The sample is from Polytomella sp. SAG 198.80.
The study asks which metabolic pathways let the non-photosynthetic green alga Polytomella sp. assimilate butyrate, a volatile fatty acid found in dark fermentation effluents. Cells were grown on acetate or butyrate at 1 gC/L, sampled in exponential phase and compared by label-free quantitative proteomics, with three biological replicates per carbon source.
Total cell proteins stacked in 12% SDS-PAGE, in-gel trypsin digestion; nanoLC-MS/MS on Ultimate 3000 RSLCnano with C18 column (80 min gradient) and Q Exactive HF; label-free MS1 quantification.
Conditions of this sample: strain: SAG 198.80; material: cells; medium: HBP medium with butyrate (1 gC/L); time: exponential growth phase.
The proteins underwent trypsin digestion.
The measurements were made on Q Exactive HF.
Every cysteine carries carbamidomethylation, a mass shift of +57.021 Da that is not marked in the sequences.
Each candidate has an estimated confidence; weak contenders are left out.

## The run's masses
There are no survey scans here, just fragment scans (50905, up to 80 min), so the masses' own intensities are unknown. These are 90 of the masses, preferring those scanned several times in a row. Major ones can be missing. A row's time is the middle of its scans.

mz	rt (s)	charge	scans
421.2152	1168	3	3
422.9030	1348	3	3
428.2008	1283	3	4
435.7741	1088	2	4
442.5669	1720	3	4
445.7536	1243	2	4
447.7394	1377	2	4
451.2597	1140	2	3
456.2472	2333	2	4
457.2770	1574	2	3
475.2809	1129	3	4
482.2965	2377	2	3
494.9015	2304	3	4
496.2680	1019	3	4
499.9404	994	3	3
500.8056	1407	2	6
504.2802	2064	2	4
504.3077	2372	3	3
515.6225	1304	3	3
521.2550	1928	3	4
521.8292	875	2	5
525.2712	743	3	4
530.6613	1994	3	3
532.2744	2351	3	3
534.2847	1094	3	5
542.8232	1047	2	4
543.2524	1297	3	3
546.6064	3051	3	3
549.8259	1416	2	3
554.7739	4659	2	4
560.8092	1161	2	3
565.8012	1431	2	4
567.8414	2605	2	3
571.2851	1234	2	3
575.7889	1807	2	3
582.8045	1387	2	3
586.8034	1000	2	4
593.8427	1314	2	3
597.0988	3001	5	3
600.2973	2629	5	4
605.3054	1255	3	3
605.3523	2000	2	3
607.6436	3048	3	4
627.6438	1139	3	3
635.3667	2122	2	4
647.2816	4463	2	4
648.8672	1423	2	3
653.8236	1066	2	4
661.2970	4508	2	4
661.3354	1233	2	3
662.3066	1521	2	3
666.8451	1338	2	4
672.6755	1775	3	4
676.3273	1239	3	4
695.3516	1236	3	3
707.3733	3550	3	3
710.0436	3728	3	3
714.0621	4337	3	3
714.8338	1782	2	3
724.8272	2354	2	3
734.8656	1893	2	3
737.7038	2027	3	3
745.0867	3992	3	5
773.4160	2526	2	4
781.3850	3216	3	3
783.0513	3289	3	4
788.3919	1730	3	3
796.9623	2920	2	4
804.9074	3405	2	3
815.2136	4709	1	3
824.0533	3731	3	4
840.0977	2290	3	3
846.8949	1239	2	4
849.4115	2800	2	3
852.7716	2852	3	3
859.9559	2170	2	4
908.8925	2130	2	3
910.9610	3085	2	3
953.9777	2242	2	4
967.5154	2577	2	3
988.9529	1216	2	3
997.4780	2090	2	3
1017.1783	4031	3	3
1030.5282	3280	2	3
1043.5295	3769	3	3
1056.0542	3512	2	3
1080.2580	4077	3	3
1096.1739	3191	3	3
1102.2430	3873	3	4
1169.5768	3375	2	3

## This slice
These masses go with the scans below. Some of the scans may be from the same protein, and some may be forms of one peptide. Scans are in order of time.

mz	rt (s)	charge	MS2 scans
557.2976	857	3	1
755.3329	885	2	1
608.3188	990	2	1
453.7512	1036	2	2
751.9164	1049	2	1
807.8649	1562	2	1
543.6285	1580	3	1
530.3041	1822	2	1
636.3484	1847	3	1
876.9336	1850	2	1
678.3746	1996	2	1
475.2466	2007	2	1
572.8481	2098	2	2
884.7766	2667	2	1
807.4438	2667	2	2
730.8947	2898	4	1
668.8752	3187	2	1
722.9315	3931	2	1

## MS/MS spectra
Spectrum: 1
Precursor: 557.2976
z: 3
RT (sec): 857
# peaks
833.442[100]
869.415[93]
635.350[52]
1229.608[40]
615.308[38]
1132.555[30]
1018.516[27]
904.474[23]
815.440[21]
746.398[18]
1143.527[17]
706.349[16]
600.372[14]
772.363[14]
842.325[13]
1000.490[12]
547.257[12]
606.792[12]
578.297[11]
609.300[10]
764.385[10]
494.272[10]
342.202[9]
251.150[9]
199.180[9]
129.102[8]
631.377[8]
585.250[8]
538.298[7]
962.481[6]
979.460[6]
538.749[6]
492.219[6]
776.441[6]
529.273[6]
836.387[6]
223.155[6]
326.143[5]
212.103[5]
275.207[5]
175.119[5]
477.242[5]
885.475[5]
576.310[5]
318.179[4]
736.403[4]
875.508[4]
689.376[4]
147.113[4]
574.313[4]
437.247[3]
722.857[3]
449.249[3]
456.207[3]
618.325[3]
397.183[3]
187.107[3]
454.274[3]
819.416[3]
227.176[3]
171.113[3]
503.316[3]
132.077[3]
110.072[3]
Match: ILDVPNNASDQDIKK, probability 99%
From: J domain-containing protein (PPAR00522_LOCUS21891, A0A7S0VPK8, Polytomella parva)
Labelled peaks: y(1) = 147.113 | y(2) = 275.207 | y(4) = 503.316 | y(5) = 631.377 | y(6) = 746.398 | y(7) = 833.442 | y(8) = 904.474 | y(9) = 1018.516 | y(10) = 1132.555 | y(11) = 1229.608 | y(11) 2+ = 615.308 | b(2) = 227.176 | b(3) = 342.202 | y(1)-H2O = 129.102 | y(11)-NH3 2+ = 606.792 | a(2) = 199.180 | int. PN = 212.103 | int. PNN = 326.143 | int. PNNA = 397.183
Likely also present: HLPTEQEPTPTVYR/3 at m/z 556.62, with y(1) = 175.119 | b(2) = 251.150 | y(3) = 437.247 | b(4) = 449.249 | y(4) = 538.298 | b(5) = 578.297 | y(5) = 635.350 | b(6) = 706.349 | y(6) = 736.403

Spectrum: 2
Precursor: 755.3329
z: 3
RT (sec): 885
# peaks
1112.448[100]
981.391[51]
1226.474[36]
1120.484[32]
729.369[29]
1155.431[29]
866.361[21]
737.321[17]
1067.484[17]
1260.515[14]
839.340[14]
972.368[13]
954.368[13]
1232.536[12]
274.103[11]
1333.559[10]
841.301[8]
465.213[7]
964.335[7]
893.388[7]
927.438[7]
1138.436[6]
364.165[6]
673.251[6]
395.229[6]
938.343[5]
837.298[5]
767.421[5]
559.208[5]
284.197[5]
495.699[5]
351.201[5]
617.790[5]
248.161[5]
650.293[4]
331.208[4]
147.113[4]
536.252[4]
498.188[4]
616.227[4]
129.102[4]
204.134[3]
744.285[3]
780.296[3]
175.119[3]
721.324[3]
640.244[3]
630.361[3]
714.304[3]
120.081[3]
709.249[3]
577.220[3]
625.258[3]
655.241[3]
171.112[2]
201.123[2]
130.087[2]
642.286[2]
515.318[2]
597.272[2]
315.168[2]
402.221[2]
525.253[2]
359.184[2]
Match: not identified

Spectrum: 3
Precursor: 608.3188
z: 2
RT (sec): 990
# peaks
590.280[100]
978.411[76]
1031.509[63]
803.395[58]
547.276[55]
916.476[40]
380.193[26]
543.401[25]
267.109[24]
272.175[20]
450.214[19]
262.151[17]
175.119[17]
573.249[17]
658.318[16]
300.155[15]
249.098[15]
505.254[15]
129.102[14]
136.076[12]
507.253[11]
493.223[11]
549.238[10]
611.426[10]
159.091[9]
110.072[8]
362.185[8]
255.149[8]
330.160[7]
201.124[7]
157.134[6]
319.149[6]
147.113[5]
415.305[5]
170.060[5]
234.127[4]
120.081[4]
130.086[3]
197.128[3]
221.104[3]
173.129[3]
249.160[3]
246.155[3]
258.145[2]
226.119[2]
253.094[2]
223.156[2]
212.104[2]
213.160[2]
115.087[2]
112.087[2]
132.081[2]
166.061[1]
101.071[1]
Match: IADIQQGLDSR, probability 99%
From: Intraflagellar transport protein 74 (PPAR00522_LOCUS17433, A0A7S0YRX6, Polytomella parva)
Labelled peaks: y(1) = 175.119 | y(2) = 262.151 | y(5) = 547.276 | y(7) = 803.395 | y(8) = 916.476 | y(9) = 1031.509 | b(3) = 300.155 | y(6)-NH3 = 658.318 | y(9)-H2O 2+ = 507.253 | a(2) = 157.134 | Q immonium = 101.071 | R-NH3 immonium = 112.087

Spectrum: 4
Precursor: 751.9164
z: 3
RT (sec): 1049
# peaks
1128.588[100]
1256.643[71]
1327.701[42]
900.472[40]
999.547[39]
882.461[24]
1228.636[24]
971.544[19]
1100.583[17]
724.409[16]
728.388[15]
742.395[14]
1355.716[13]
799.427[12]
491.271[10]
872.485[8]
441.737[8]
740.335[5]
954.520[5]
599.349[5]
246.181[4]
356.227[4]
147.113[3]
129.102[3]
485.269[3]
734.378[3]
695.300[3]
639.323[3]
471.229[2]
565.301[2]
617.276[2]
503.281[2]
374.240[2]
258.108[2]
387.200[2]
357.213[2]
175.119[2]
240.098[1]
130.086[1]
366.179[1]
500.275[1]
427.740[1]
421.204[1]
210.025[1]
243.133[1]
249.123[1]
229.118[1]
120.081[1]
Match: none found

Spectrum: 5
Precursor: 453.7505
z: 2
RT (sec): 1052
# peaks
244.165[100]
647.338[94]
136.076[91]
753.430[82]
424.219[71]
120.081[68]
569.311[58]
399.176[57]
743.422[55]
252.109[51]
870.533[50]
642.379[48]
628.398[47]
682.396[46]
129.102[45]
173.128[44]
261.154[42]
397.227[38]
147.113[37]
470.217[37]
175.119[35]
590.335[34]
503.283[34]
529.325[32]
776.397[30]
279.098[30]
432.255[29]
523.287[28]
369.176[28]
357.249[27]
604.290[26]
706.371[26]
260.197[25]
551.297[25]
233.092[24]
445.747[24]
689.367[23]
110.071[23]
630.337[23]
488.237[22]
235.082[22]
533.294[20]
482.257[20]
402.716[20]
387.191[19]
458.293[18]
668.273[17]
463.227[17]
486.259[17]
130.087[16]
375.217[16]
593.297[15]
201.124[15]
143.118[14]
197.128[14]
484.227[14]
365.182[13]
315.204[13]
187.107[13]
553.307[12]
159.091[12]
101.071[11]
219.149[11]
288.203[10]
Match: YDVATLPK, probability 99%
From: ABC transporter (PPAR00522_LOCUS18049, A0A7S0VCE4, Polytomella parva)
Labelled peaks: y(1) = 147.113 | y(2) = 244.165 | y(3) = 357.249 | y(4) = 458.293 | y(5) = 529.325 | y(6) = 628.398 | y(7) = 743.422 | b(2) = 279.098 | y(1)-H2O = 129.102 | y(1)-NH3 = 130.087 | Y immonium = 136.076

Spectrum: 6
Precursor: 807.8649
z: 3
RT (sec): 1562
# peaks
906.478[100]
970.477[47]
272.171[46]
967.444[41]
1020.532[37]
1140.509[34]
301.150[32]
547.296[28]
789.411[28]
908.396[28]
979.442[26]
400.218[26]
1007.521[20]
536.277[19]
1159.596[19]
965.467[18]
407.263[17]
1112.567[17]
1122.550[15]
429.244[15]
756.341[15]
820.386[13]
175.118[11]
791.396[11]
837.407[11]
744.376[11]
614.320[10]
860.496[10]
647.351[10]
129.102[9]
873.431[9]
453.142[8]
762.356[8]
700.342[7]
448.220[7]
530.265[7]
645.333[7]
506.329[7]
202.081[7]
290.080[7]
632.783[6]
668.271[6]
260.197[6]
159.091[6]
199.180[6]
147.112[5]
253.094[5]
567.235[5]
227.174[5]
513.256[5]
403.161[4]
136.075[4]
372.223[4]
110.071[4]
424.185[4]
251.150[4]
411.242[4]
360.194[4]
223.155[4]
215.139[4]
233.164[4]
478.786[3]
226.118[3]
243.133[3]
Match: none found

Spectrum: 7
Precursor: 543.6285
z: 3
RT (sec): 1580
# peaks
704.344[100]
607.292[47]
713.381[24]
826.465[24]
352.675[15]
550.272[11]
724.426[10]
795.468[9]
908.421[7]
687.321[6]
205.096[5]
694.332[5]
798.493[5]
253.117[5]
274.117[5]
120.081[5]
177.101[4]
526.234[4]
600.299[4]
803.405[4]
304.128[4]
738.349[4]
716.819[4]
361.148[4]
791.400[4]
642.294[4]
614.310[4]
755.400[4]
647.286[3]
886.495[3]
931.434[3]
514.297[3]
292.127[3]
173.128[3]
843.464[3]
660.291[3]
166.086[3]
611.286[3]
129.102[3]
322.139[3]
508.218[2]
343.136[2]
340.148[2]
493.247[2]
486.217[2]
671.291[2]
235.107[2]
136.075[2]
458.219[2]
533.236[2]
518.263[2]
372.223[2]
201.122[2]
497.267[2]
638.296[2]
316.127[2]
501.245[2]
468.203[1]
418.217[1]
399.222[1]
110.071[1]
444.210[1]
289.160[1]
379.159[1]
Match: VKEADGILVPGGFGNR, probability 99%
From: CTP synthase (PPAR00522_LOCUS21650, A0A7S0VQB1, Polytomella parva)
Labelled peaks: y(2) = 289.160 | y(4) = 493.247 | y(5) = 550.272 | y(6) = 607.292 | y(7) = 704.344 | y(7) 2+ = 352.675 | y(8) = 803.405 | b(6) = 600.299 | b(7) = 713.381 | b(8) = 826.465 | y(7)-NH3 = 687.321 | int. GF-CO = 177.101 | int. GF = 205.096 | int. DGIL = 399.222 | int. KEAD = 444.210 | F immonium = 120.081

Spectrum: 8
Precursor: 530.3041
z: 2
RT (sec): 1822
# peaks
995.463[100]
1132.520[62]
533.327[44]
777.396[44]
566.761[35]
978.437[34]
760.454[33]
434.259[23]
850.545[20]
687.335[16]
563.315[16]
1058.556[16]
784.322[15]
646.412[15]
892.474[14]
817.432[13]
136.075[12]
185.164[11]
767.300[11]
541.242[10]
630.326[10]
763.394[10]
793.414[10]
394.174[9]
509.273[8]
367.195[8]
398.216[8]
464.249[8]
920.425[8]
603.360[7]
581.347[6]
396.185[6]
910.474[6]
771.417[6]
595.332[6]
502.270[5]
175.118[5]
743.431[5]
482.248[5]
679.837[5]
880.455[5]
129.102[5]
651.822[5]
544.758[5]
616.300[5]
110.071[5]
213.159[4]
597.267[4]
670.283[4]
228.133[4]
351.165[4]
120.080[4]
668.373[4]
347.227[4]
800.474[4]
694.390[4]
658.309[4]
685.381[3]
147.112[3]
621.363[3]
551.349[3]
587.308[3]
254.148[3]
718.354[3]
Match: EGLNIVSSLK, probability 99%
From: J domain-containing protein (PPAR00522_LOCUS21891, A0A7S0VPK8, Polytomella parva)
Labelled peaks: y(1) = 147.112 | y(3) = 347.227 | y(4) = 434.259 | y(5) = 533.327 | y(6) = 646.412 | y(7) = 760.454 | y(1)-H2O = 129.102 | y(7)-NH3 = 743.431 | b(4)-H2O = 396.185 | b(5)-H2O = 509.273

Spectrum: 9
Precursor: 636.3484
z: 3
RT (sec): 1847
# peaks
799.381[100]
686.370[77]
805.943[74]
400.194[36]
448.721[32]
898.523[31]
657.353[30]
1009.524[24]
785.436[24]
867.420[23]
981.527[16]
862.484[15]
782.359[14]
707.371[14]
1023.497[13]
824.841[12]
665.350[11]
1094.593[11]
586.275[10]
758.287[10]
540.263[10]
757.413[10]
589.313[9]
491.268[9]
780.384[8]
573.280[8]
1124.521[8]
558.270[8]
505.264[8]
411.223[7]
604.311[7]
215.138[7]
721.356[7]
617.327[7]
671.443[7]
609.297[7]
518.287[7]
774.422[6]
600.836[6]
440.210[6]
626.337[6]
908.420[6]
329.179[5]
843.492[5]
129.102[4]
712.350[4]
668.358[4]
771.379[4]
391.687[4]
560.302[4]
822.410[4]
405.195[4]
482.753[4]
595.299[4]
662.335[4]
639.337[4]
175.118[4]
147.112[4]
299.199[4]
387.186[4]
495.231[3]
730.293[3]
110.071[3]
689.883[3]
Match: HRYEVNPLIVPALEEK, probability 99%
From: CTP synthase (PPAR00522_LOCUS21650, A0A7S0VQB1, Polytomella parva)
Labelled peaks: y(1) = 147.112 | y(3) = 405.195 | y(4) = 518.287 | y(5) = 589.313 | y(6) = 686.370 | y(7) = 785.436 | y(8) = 898.523 | b(4) = 586.275 | b(6) = 799.381 | b(6) 2+ = 400.194 | b(7) 2+ = 448.721 | b(8) = 1009.524 | b(8) 2+ = 505.264 | y(1)-H2O = 129.102 | y(3)-H2O = 387.186 | y(6)-H2O = 668.358 | b(3)-NH3 = 440.210 | b(6)-NH3 = 782.359 | b(6)-NH3 2+ = 391.687 | a(8) = 981.527 | int. PALE = 411.223 | int. PALEE = 540.263 | H immonium = 110.071

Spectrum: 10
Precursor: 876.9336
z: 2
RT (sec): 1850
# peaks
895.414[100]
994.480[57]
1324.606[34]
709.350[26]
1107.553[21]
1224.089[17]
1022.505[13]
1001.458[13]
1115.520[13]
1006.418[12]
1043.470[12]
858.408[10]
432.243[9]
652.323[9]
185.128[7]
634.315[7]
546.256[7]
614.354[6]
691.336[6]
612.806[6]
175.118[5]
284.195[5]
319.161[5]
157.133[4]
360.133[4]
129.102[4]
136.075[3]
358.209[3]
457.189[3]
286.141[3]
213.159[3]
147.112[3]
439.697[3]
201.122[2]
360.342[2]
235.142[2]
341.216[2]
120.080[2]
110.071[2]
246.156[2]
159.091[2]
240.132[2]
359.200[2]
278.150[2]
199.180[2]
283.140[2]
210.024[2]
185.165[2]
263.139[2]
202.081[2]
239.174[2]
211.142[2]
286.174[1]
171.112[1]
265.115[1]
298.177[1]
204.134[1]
Match: ALVGSGCIVGEGGYLGDK with an M+1 precursor, probability 99%
From: EIF2B subunit epsilon/gamma LbH domain-containing protein (PPAR00522_LOCUS20257, A0A7S0VKK6, Polytomella parva)
Labelled peaks: y(1) = 147.112 | y(3) = 319.161 | y(4) = 432.243 | y(6) = 652.323 | y(7) = 709.350 | y(9) = 895.414 | y(10) = 994.480 | y(11) = 1107.553 | y(13) = 1324.606 | b(2) = 185.128 | b(3) = 284.195 | b(4) = 341.216 | y(1)-H2O = 129.102 | y(7)-H2O = 691.336 | y(9)-NH3 2+ = 439.697 | a(2) = 157.133 | int. LG = 171.112 | int. LV-CO = 185.165 | int. GSG = 202.081 | int. LV = 213.159 | int. VGE = 286.141 | Y immonium = 136.075

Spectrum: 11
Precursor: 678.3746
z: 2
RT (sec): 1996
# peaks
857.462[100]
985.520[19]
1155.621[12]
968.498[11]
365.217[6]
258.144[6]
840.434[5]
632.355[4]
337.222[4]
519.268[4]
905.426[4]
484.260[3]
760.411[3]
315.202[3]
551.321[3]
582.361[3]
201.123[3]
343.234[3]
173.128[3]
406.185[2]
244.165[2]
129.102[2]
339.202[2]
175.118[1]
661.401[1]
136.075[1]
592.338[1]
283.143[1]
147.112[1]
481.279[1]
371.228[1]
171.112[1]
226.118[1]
Match: SLGLQPQLLACR, probability 99%
From: CTP synthase (PPAR00522_LOCUS21650, A0A7S0VQB1, Polytomella parva)
Labelled peaks: y(1) = 175.118 | y(3) = 406.185 | y(4) = 519.268 | y(5) = 632.355 | y(6) = 760.411 | y(7) = 857.462 | y(8) = 985.520 | y(10) = 1155.621 | b(2) = 201.123 | b(3) = 258.144 | b(4) = 371.228 | y(7)-NH3 = 840.434 | y(8)-NH3 = 968.498 | b(5)-H2O = 481.279 | a(2) = 173.128 | a(4) = 343.234 | int. LG = 171.112 | int. QP = 226.118 | int. LQP = 339.202

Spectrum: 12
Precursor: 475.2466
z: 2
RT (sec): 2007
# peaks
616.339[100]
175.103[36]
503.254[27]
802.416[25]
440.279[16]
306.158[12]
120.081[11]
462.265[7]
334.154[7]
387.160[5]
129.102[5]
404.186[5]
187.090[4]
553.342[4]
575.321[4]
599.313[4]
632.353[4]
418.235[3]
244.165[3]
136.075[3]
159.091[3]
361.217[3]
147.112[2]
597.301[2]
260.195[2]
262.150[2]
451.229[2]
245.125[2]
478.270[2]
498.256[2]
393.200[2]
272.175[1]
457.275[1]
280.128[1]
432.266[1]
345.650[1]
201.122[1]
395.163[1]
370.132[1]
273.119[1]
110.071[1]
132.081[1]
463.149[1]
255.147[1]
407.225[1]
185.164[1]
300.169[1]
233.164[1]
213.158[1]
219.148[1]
Match: FWLVNDR, probability 99%
From: Carboxypeptidase (PPAR00522_LOCUS16499, A0A7S0VCK6, Polytomella parva)
Labelled peaks: y(3) = 404.186 | y(4) = 503.254 | y(5) = 616.339 | y(6) = 802.416 | b(2) = 334.154 | y(2)-NH3 = 273.119 | y(3)-NH3 = 387.160 | y(5)-NH3 = 599.313 | y(6)-NH3 2+ = 393.200 | a(2) = 306.158 | int. LV-CO = 185.164 | int. LV = 213.158 | int. WL-CO = 272.175 | int. WL = 300.169 | F immonium = 120.081 | W immonium = 159.091

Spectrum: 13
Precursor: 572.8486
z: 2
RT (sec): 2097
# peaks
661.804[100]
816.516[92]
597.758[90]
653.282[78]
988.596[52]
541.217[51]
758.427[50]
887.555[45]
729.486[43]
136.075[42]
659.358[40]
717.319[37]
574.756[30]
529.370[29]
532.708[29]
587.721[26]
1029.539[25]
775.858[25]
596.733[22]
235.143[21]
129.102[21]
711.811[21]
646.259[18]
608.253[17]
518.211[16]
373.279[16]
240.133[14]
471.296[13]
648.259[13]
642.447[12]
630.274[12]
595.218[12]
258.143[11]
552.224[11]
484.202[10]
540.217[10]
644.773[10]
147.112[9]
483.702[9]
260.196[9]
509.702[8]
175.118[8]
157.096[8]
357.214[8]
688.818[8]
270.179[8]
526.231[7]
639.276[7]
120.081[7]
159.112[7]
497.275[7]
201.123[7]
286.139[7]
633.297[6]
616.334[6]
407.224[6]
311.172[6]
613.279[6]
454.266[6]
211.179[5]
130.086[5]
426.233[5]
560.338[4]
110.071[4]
Match: GVTASSIGVLLK, probability 99%
From: CTP synthase (PPAR00522_LOCUS21650, A0A7S0VQB1, Polytomella parva)
Labelled peaks: y(1) = 147.112 | y(2) = 260.196 | y(3) = 373.279 | y(5) = 529.370 | y(6) = 642.447 | y(7) = 729.486 | y(8) = 816.516 | y(9) = 887.555 | y(10) = 988.596 | b(2) = 157.096 | b(3) = 258.143 | b(7) = 616.334 | y(1)-NH3 = 130.086 | b(3)-H2O = 240.133 | b(4)-H2O = 311.172 | a(2) = 129.102 | int. IGV = 270.179 | int. SIGV = 357.214

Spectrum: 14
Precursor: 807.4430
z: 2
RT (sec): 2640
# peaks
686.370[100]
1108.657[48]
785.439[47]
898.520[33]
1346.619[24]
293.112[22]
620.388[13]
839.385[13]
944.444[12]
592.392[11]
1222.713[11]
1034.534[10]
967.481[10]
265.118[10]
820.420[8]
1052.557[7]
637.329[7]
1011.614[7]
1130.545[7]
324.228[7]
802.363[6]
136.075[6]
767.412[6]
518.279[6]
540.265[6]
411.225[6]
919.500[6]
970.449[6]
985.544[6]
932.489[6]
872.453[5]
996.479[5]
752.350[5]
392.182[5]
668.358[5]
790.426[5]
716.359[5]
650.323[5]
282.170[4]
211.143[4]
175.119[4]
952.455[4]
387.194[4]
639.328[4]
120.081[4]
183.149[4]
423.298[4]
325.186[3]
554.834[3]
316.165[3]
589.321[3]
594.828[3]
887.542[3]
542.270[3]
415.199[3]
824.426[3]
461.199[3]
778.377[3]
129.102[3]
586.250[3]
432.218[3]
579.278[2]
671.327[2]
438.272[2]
Against scan 9, this peptide measures about 293.15 Da lighter. The peaks in common include scan 9's y(4), y(5), y(6), y(7) and y(8). Shifted by that mass: that scan's b(8) to 716.359 (b(6) here).
Match: YEVNPLIVPALEEK, probability 99%
From: CTP synthase (PPAR00522_LOCUS21650, A0A7S0VQB1, Polytomella parva)
Labelled peaks: y(4) = 518.279 | y(5) = 589.321 | y(6) = 686.370 | y(7) = 785.439 | y(8) = 898.520 | y(9) = 1011.614 | y(10) = 1108.657 | y(10) 2+ = 554.834 | y(11) = 1222.713 | b(2) = 293.112 | b(3) = 392.182 | b(6) = 716.359 | y(1)-H2O = 129.102 | y(6)-H2O = 668.358 | b(5)-NH3 = 586.250 | a(2) = 265.118 | int. PL-CO = 183.149 | int. PL = 211.143 | int. PLI = 324.228 | int. NPL = 325.186 | int. PALE = 411.225 | int. PLIV = 423.298 | int. NPLI = 438.272 | int. PALEE = 540.265 | Y immonium = 136.075

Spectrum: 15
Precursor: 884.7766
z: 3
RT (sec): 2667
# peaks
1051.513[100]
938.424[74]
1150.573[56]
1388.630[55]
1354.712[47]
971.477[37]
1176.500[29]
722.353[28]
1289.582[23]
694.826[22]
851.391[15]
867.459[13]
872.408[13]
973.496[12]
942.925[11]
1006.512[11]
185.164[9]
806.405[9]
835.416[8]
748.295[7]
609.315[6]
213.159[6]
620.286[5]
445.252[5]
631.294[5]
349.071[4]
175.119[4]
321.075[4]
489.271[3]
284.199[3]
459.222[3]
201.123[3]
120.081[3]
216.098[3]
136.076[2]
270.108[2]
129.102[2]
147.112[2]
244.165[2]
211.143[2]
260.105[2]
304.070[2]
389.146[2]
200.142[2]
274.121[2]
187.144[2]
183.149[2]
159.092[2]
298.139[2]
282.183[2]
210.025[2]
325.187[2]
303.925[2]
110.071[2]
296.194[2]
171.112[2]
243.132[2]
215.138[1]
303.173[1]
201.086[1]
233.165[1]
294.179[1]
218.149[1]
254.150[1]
Match: LVAESMQYHTLDLVLSENYAQAR with an M+1 precursor, probability 90%
From: Carboxypeptidase (PPAR00522_LOCUS16499, A0A7S0VCK6, Polytomella parva)
Labelled peaks: y(1) = 175.119 | y(4) = 445.252 | y(6) = 722.353 | y(7) = 851.391 | y(8) = 938.424 | y(9) = 1051.513 | y(10) = 1150.573 | b(2) = 213.159 | b(3) = 284.199 | b(12) = 1388.630 | b(12) 2+ = 694.826 | a(2) = 185.164 | int. VA = 171.112 | int. TL-CO = 187.144 | int. AE = 201.086 | int. LS = 201.123 | int. TL = 215.138 | int. MQ = 260.105 | H immonium = 110.071 | Y immonium = 136.076

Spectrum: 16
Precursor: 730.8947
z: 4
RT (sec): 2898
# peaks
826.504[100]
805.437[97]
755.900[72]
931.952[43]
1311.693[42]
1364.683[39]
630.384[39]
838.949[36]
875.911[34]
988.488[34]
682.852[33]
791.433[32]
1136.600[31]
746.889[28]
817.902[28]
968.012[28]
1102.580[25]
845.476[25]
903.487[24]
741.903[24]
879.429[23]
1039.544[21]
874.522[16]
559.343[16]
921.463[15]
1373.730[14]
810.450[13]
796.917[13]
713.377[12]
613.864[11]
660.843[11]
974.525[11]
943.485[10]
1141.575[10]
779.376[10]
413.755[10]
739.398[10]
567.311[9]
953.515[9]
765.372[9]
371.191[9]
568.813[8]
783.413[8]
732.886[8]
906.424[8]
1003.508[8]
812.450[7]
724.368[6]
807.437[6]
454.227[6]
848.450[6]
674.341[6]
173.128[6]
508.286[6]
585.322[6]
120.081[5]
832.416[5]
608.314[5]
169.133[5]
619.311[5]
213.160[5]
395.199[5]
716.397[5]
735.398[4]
Match: KGQTLGFIEQLGTHVPVECPVAGELIK, probability 90%
From: Biotin carboxyl carrier protein (A6XGT6, Polytomella parva)
Labelled peaks: y(5) = 559.343 | y(6) = 630.384 | y(8) = 826.504 | y(8) 2+ = 413.755 | y(12) = 1311.693 | b(6) = 585.322 | b(8) = 845.476 | b(9) = 974.525 | b(10) = 1102.580 | b(13) = 1373.730 | b(14) 2+ = 755.900 | b(15) 2+ = 805.437 | b(17) 2+ = 903.487 | b(18) 2+ = 968.012 | b(6)-H2O = 567.311 | b(14)-H2O 2+ = 746.889 | b(15)-NH3 2+ = 796.917 | int. IEQ = 371.191 | int. GTHV = 395.199 | int. PVAGE = 454.227 | F immonium = 120.081

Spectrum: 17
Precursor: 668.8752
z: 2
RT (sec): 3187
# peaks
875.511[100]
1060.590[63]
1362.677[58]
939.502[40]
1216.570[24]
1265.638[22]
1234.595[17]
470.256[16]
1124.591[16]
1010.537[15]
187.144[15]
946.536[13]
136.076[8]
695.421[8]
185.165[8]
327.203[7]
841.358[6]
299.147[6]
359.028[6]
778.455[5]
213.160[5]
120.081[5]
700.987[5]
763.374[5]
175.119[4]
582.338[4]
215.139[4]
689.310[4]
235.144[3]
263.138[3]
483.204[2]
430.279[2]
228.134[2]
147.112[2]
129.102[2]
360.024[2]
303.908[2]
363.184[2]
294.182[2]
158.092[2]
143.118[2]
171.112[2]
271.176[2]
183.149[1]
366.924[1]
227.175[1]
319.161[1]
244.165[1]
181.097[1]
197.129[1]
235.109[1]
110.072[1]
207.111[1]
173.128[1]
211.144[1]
Match: VLNAPM[Oxidation]LFFLR, probability 99%
From: ABC transporter (PPAR00522_LOCUS18049, A0A7S0VCE4, Polytomella parva)
Labelled peaks: y(1) = 175.119 | y(4) = 582.338 | y(5) = 695.421 | y(7) = 939.502 | y(7) 2+ = 470.256 | y(8) = 1010.537 | y(9) = 1124.591 | b(2) = 213.160 | b(3) = 327.203 | y(1)-NH3 = 158.092 | y(2)-NH3 = 271.176 | y(6)-CH4SO = 778.455 | y(7)-CH4SO = 875.511 | y(9)-CH4SO = 1060.590 | a(2) = 185.165 | F immonium = 120.081

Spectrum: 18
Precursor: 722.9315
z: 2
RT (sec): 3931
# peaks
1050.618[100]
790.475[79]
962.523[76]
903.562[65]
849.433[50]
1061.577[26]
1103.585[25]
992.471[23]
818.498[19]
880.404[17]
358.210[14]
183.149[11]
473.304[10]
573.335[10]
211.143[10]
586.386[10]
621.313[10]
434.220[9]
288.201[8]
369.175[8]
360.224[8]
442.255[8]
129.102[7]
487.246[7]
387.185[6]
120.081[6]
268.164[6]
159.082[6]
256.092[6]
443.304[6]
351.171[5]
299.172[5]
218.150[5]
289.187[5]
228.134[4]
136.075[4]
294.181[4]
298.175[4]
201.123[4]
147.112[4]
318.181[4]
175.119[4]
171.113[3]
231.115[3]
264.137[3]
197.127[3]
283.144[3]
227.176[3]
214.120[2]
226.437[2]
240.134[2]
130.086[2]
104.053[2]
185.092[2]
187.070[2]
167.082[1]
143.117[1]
Match: PSPLFLGFILAAAK, probability 99%
From: CTP synthase (PPAR00522_LOCUS21650, A0A7S0VQB1, Polytomella parva)
Labelled peaks: y(1) = 147.112 | y(2) = 218.150 | y(3) = 289.187 | y(4) = 360.224 | y(5) = 473.304 | y(6) = 586.386 | y(8) = 790.475 | y(9) = 903.562 | y(10) = 1050.618 | b(2) = 185.092 | y(1)-H2O = 129.102 | y(1)-NH3 = 130.086 | y(2)-NH3 = 201.123 | b(2)-H2O = 167.082 | b(3)-H2O = 264.137 | int. LG-CO = 143.117 | int. LG = 171.113 | int. PL-CO = 183.149 | int. PL = 211.143 | int. AAA = 214.120 | int. IL = 227.176 | int. SPL = 298.175 | int. FLG = 318.181 | int. PLF = 358.210 | F immonium = 120.081

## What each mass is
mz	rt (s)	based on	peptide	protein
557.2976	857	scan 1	ILDVPNNASDQDIKK	J domain-containing protein (A0A7S0VPK8)
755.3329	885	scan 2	not assigned	-
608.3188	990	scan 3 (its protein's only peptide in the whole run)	IADIQQGLDSR	Intraflagellar transport protein 74 (A0A7S0YRX6) (rests on one peptide)
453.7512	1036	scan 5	YDVATLPK	ABC transporter (A0A7S0VCE4)
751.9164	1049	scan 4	not assigned	-
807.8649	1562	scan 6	not assigned	-
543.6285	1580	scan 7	VKEADGILVPGGFGNR	CTP synthase (A0A7S0VQB1)
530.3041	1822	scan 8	EGLNIVSSLK	J domain-containing protein (A0A7S0VPK8)
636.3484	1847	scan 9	HRYEVNPLIVPALEEK	CTP synthase (A0A7S0VQB1)
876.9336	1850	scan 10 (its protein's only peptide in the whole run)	ALVGSGCIVGEGGYLGDK with an M+1 precursor	EIF2B subunit epsilon/gamma LbH domain-containing protein (A0A7S0VKK6) (rests on one peptide)
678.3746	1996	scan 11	SLGLQPQLLACR	CTP synthase (A0A7S0VQB1)
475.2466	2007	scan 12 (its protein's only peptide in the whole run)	FWLVNDR	Carboxypeptidase (A0A7S0VCK6) (rests on one peptide)
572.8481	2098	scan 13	GVTASSIGVLLK	CTP synthase (A0A7S0VQB1)
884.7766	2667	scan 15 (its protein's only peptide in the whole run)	LVAESMQYHTLDLVLSENYAQAR with an M+1 precursor	Carboxypeptidase (A0A7S0VCK6) (rests on one peptide)
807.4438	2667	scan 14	YEVNPLIVPALEEK	CTP synthase (A0A7S0VQB1)
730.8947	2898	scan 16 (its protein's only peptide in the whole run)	KGQTLGFIEQLGTHVPVECPVAGELIK	Biotin carboxyl carrier protein (A6XGT6) (rests on one peptide)
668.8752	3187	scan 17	VLNAPM[Oxidation]LFFLR	ABC transporter (A0A7S0VCE4)
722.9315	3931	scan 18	PSPLFLGFILAAAK	CTP synthase (A0A7S0VQB1)

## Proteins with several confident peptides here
- Scans 1 and 8: 2 peptides of J domain-containing protein (PPAR00522_LOCUS21891, A0A7S0VPK8, Polytomella parva). These scans cover residues 15-29 and 207-216 of its 363 residues.
- Scans 5 and 17: 2 peptides of ABC transporter (PPAR00522_LOCUS18049, A0A7S0VCE4, Polytomella parva). These scans cover residues 6-13 and 874-884 of its 1402 residues.
- Scans 7, 9, 11, 13, 14 and 18: 6 peptides of CTP synthase (PPAR00522_LOCUS21650, A0A7S0VQB1, Polytomella parva). These scans cover residues 17-28, 206-217, 359-374, 478-493 and 538-551 of its 565 residues.
- Scans 12 and 15: 2 peptides of Carboxypeptidase (PPAR00522_LOCUS16499, A0A7S0VCK6, Polytomella parva). These scans cover residues 260-282 and 408-414 of its 571 residues.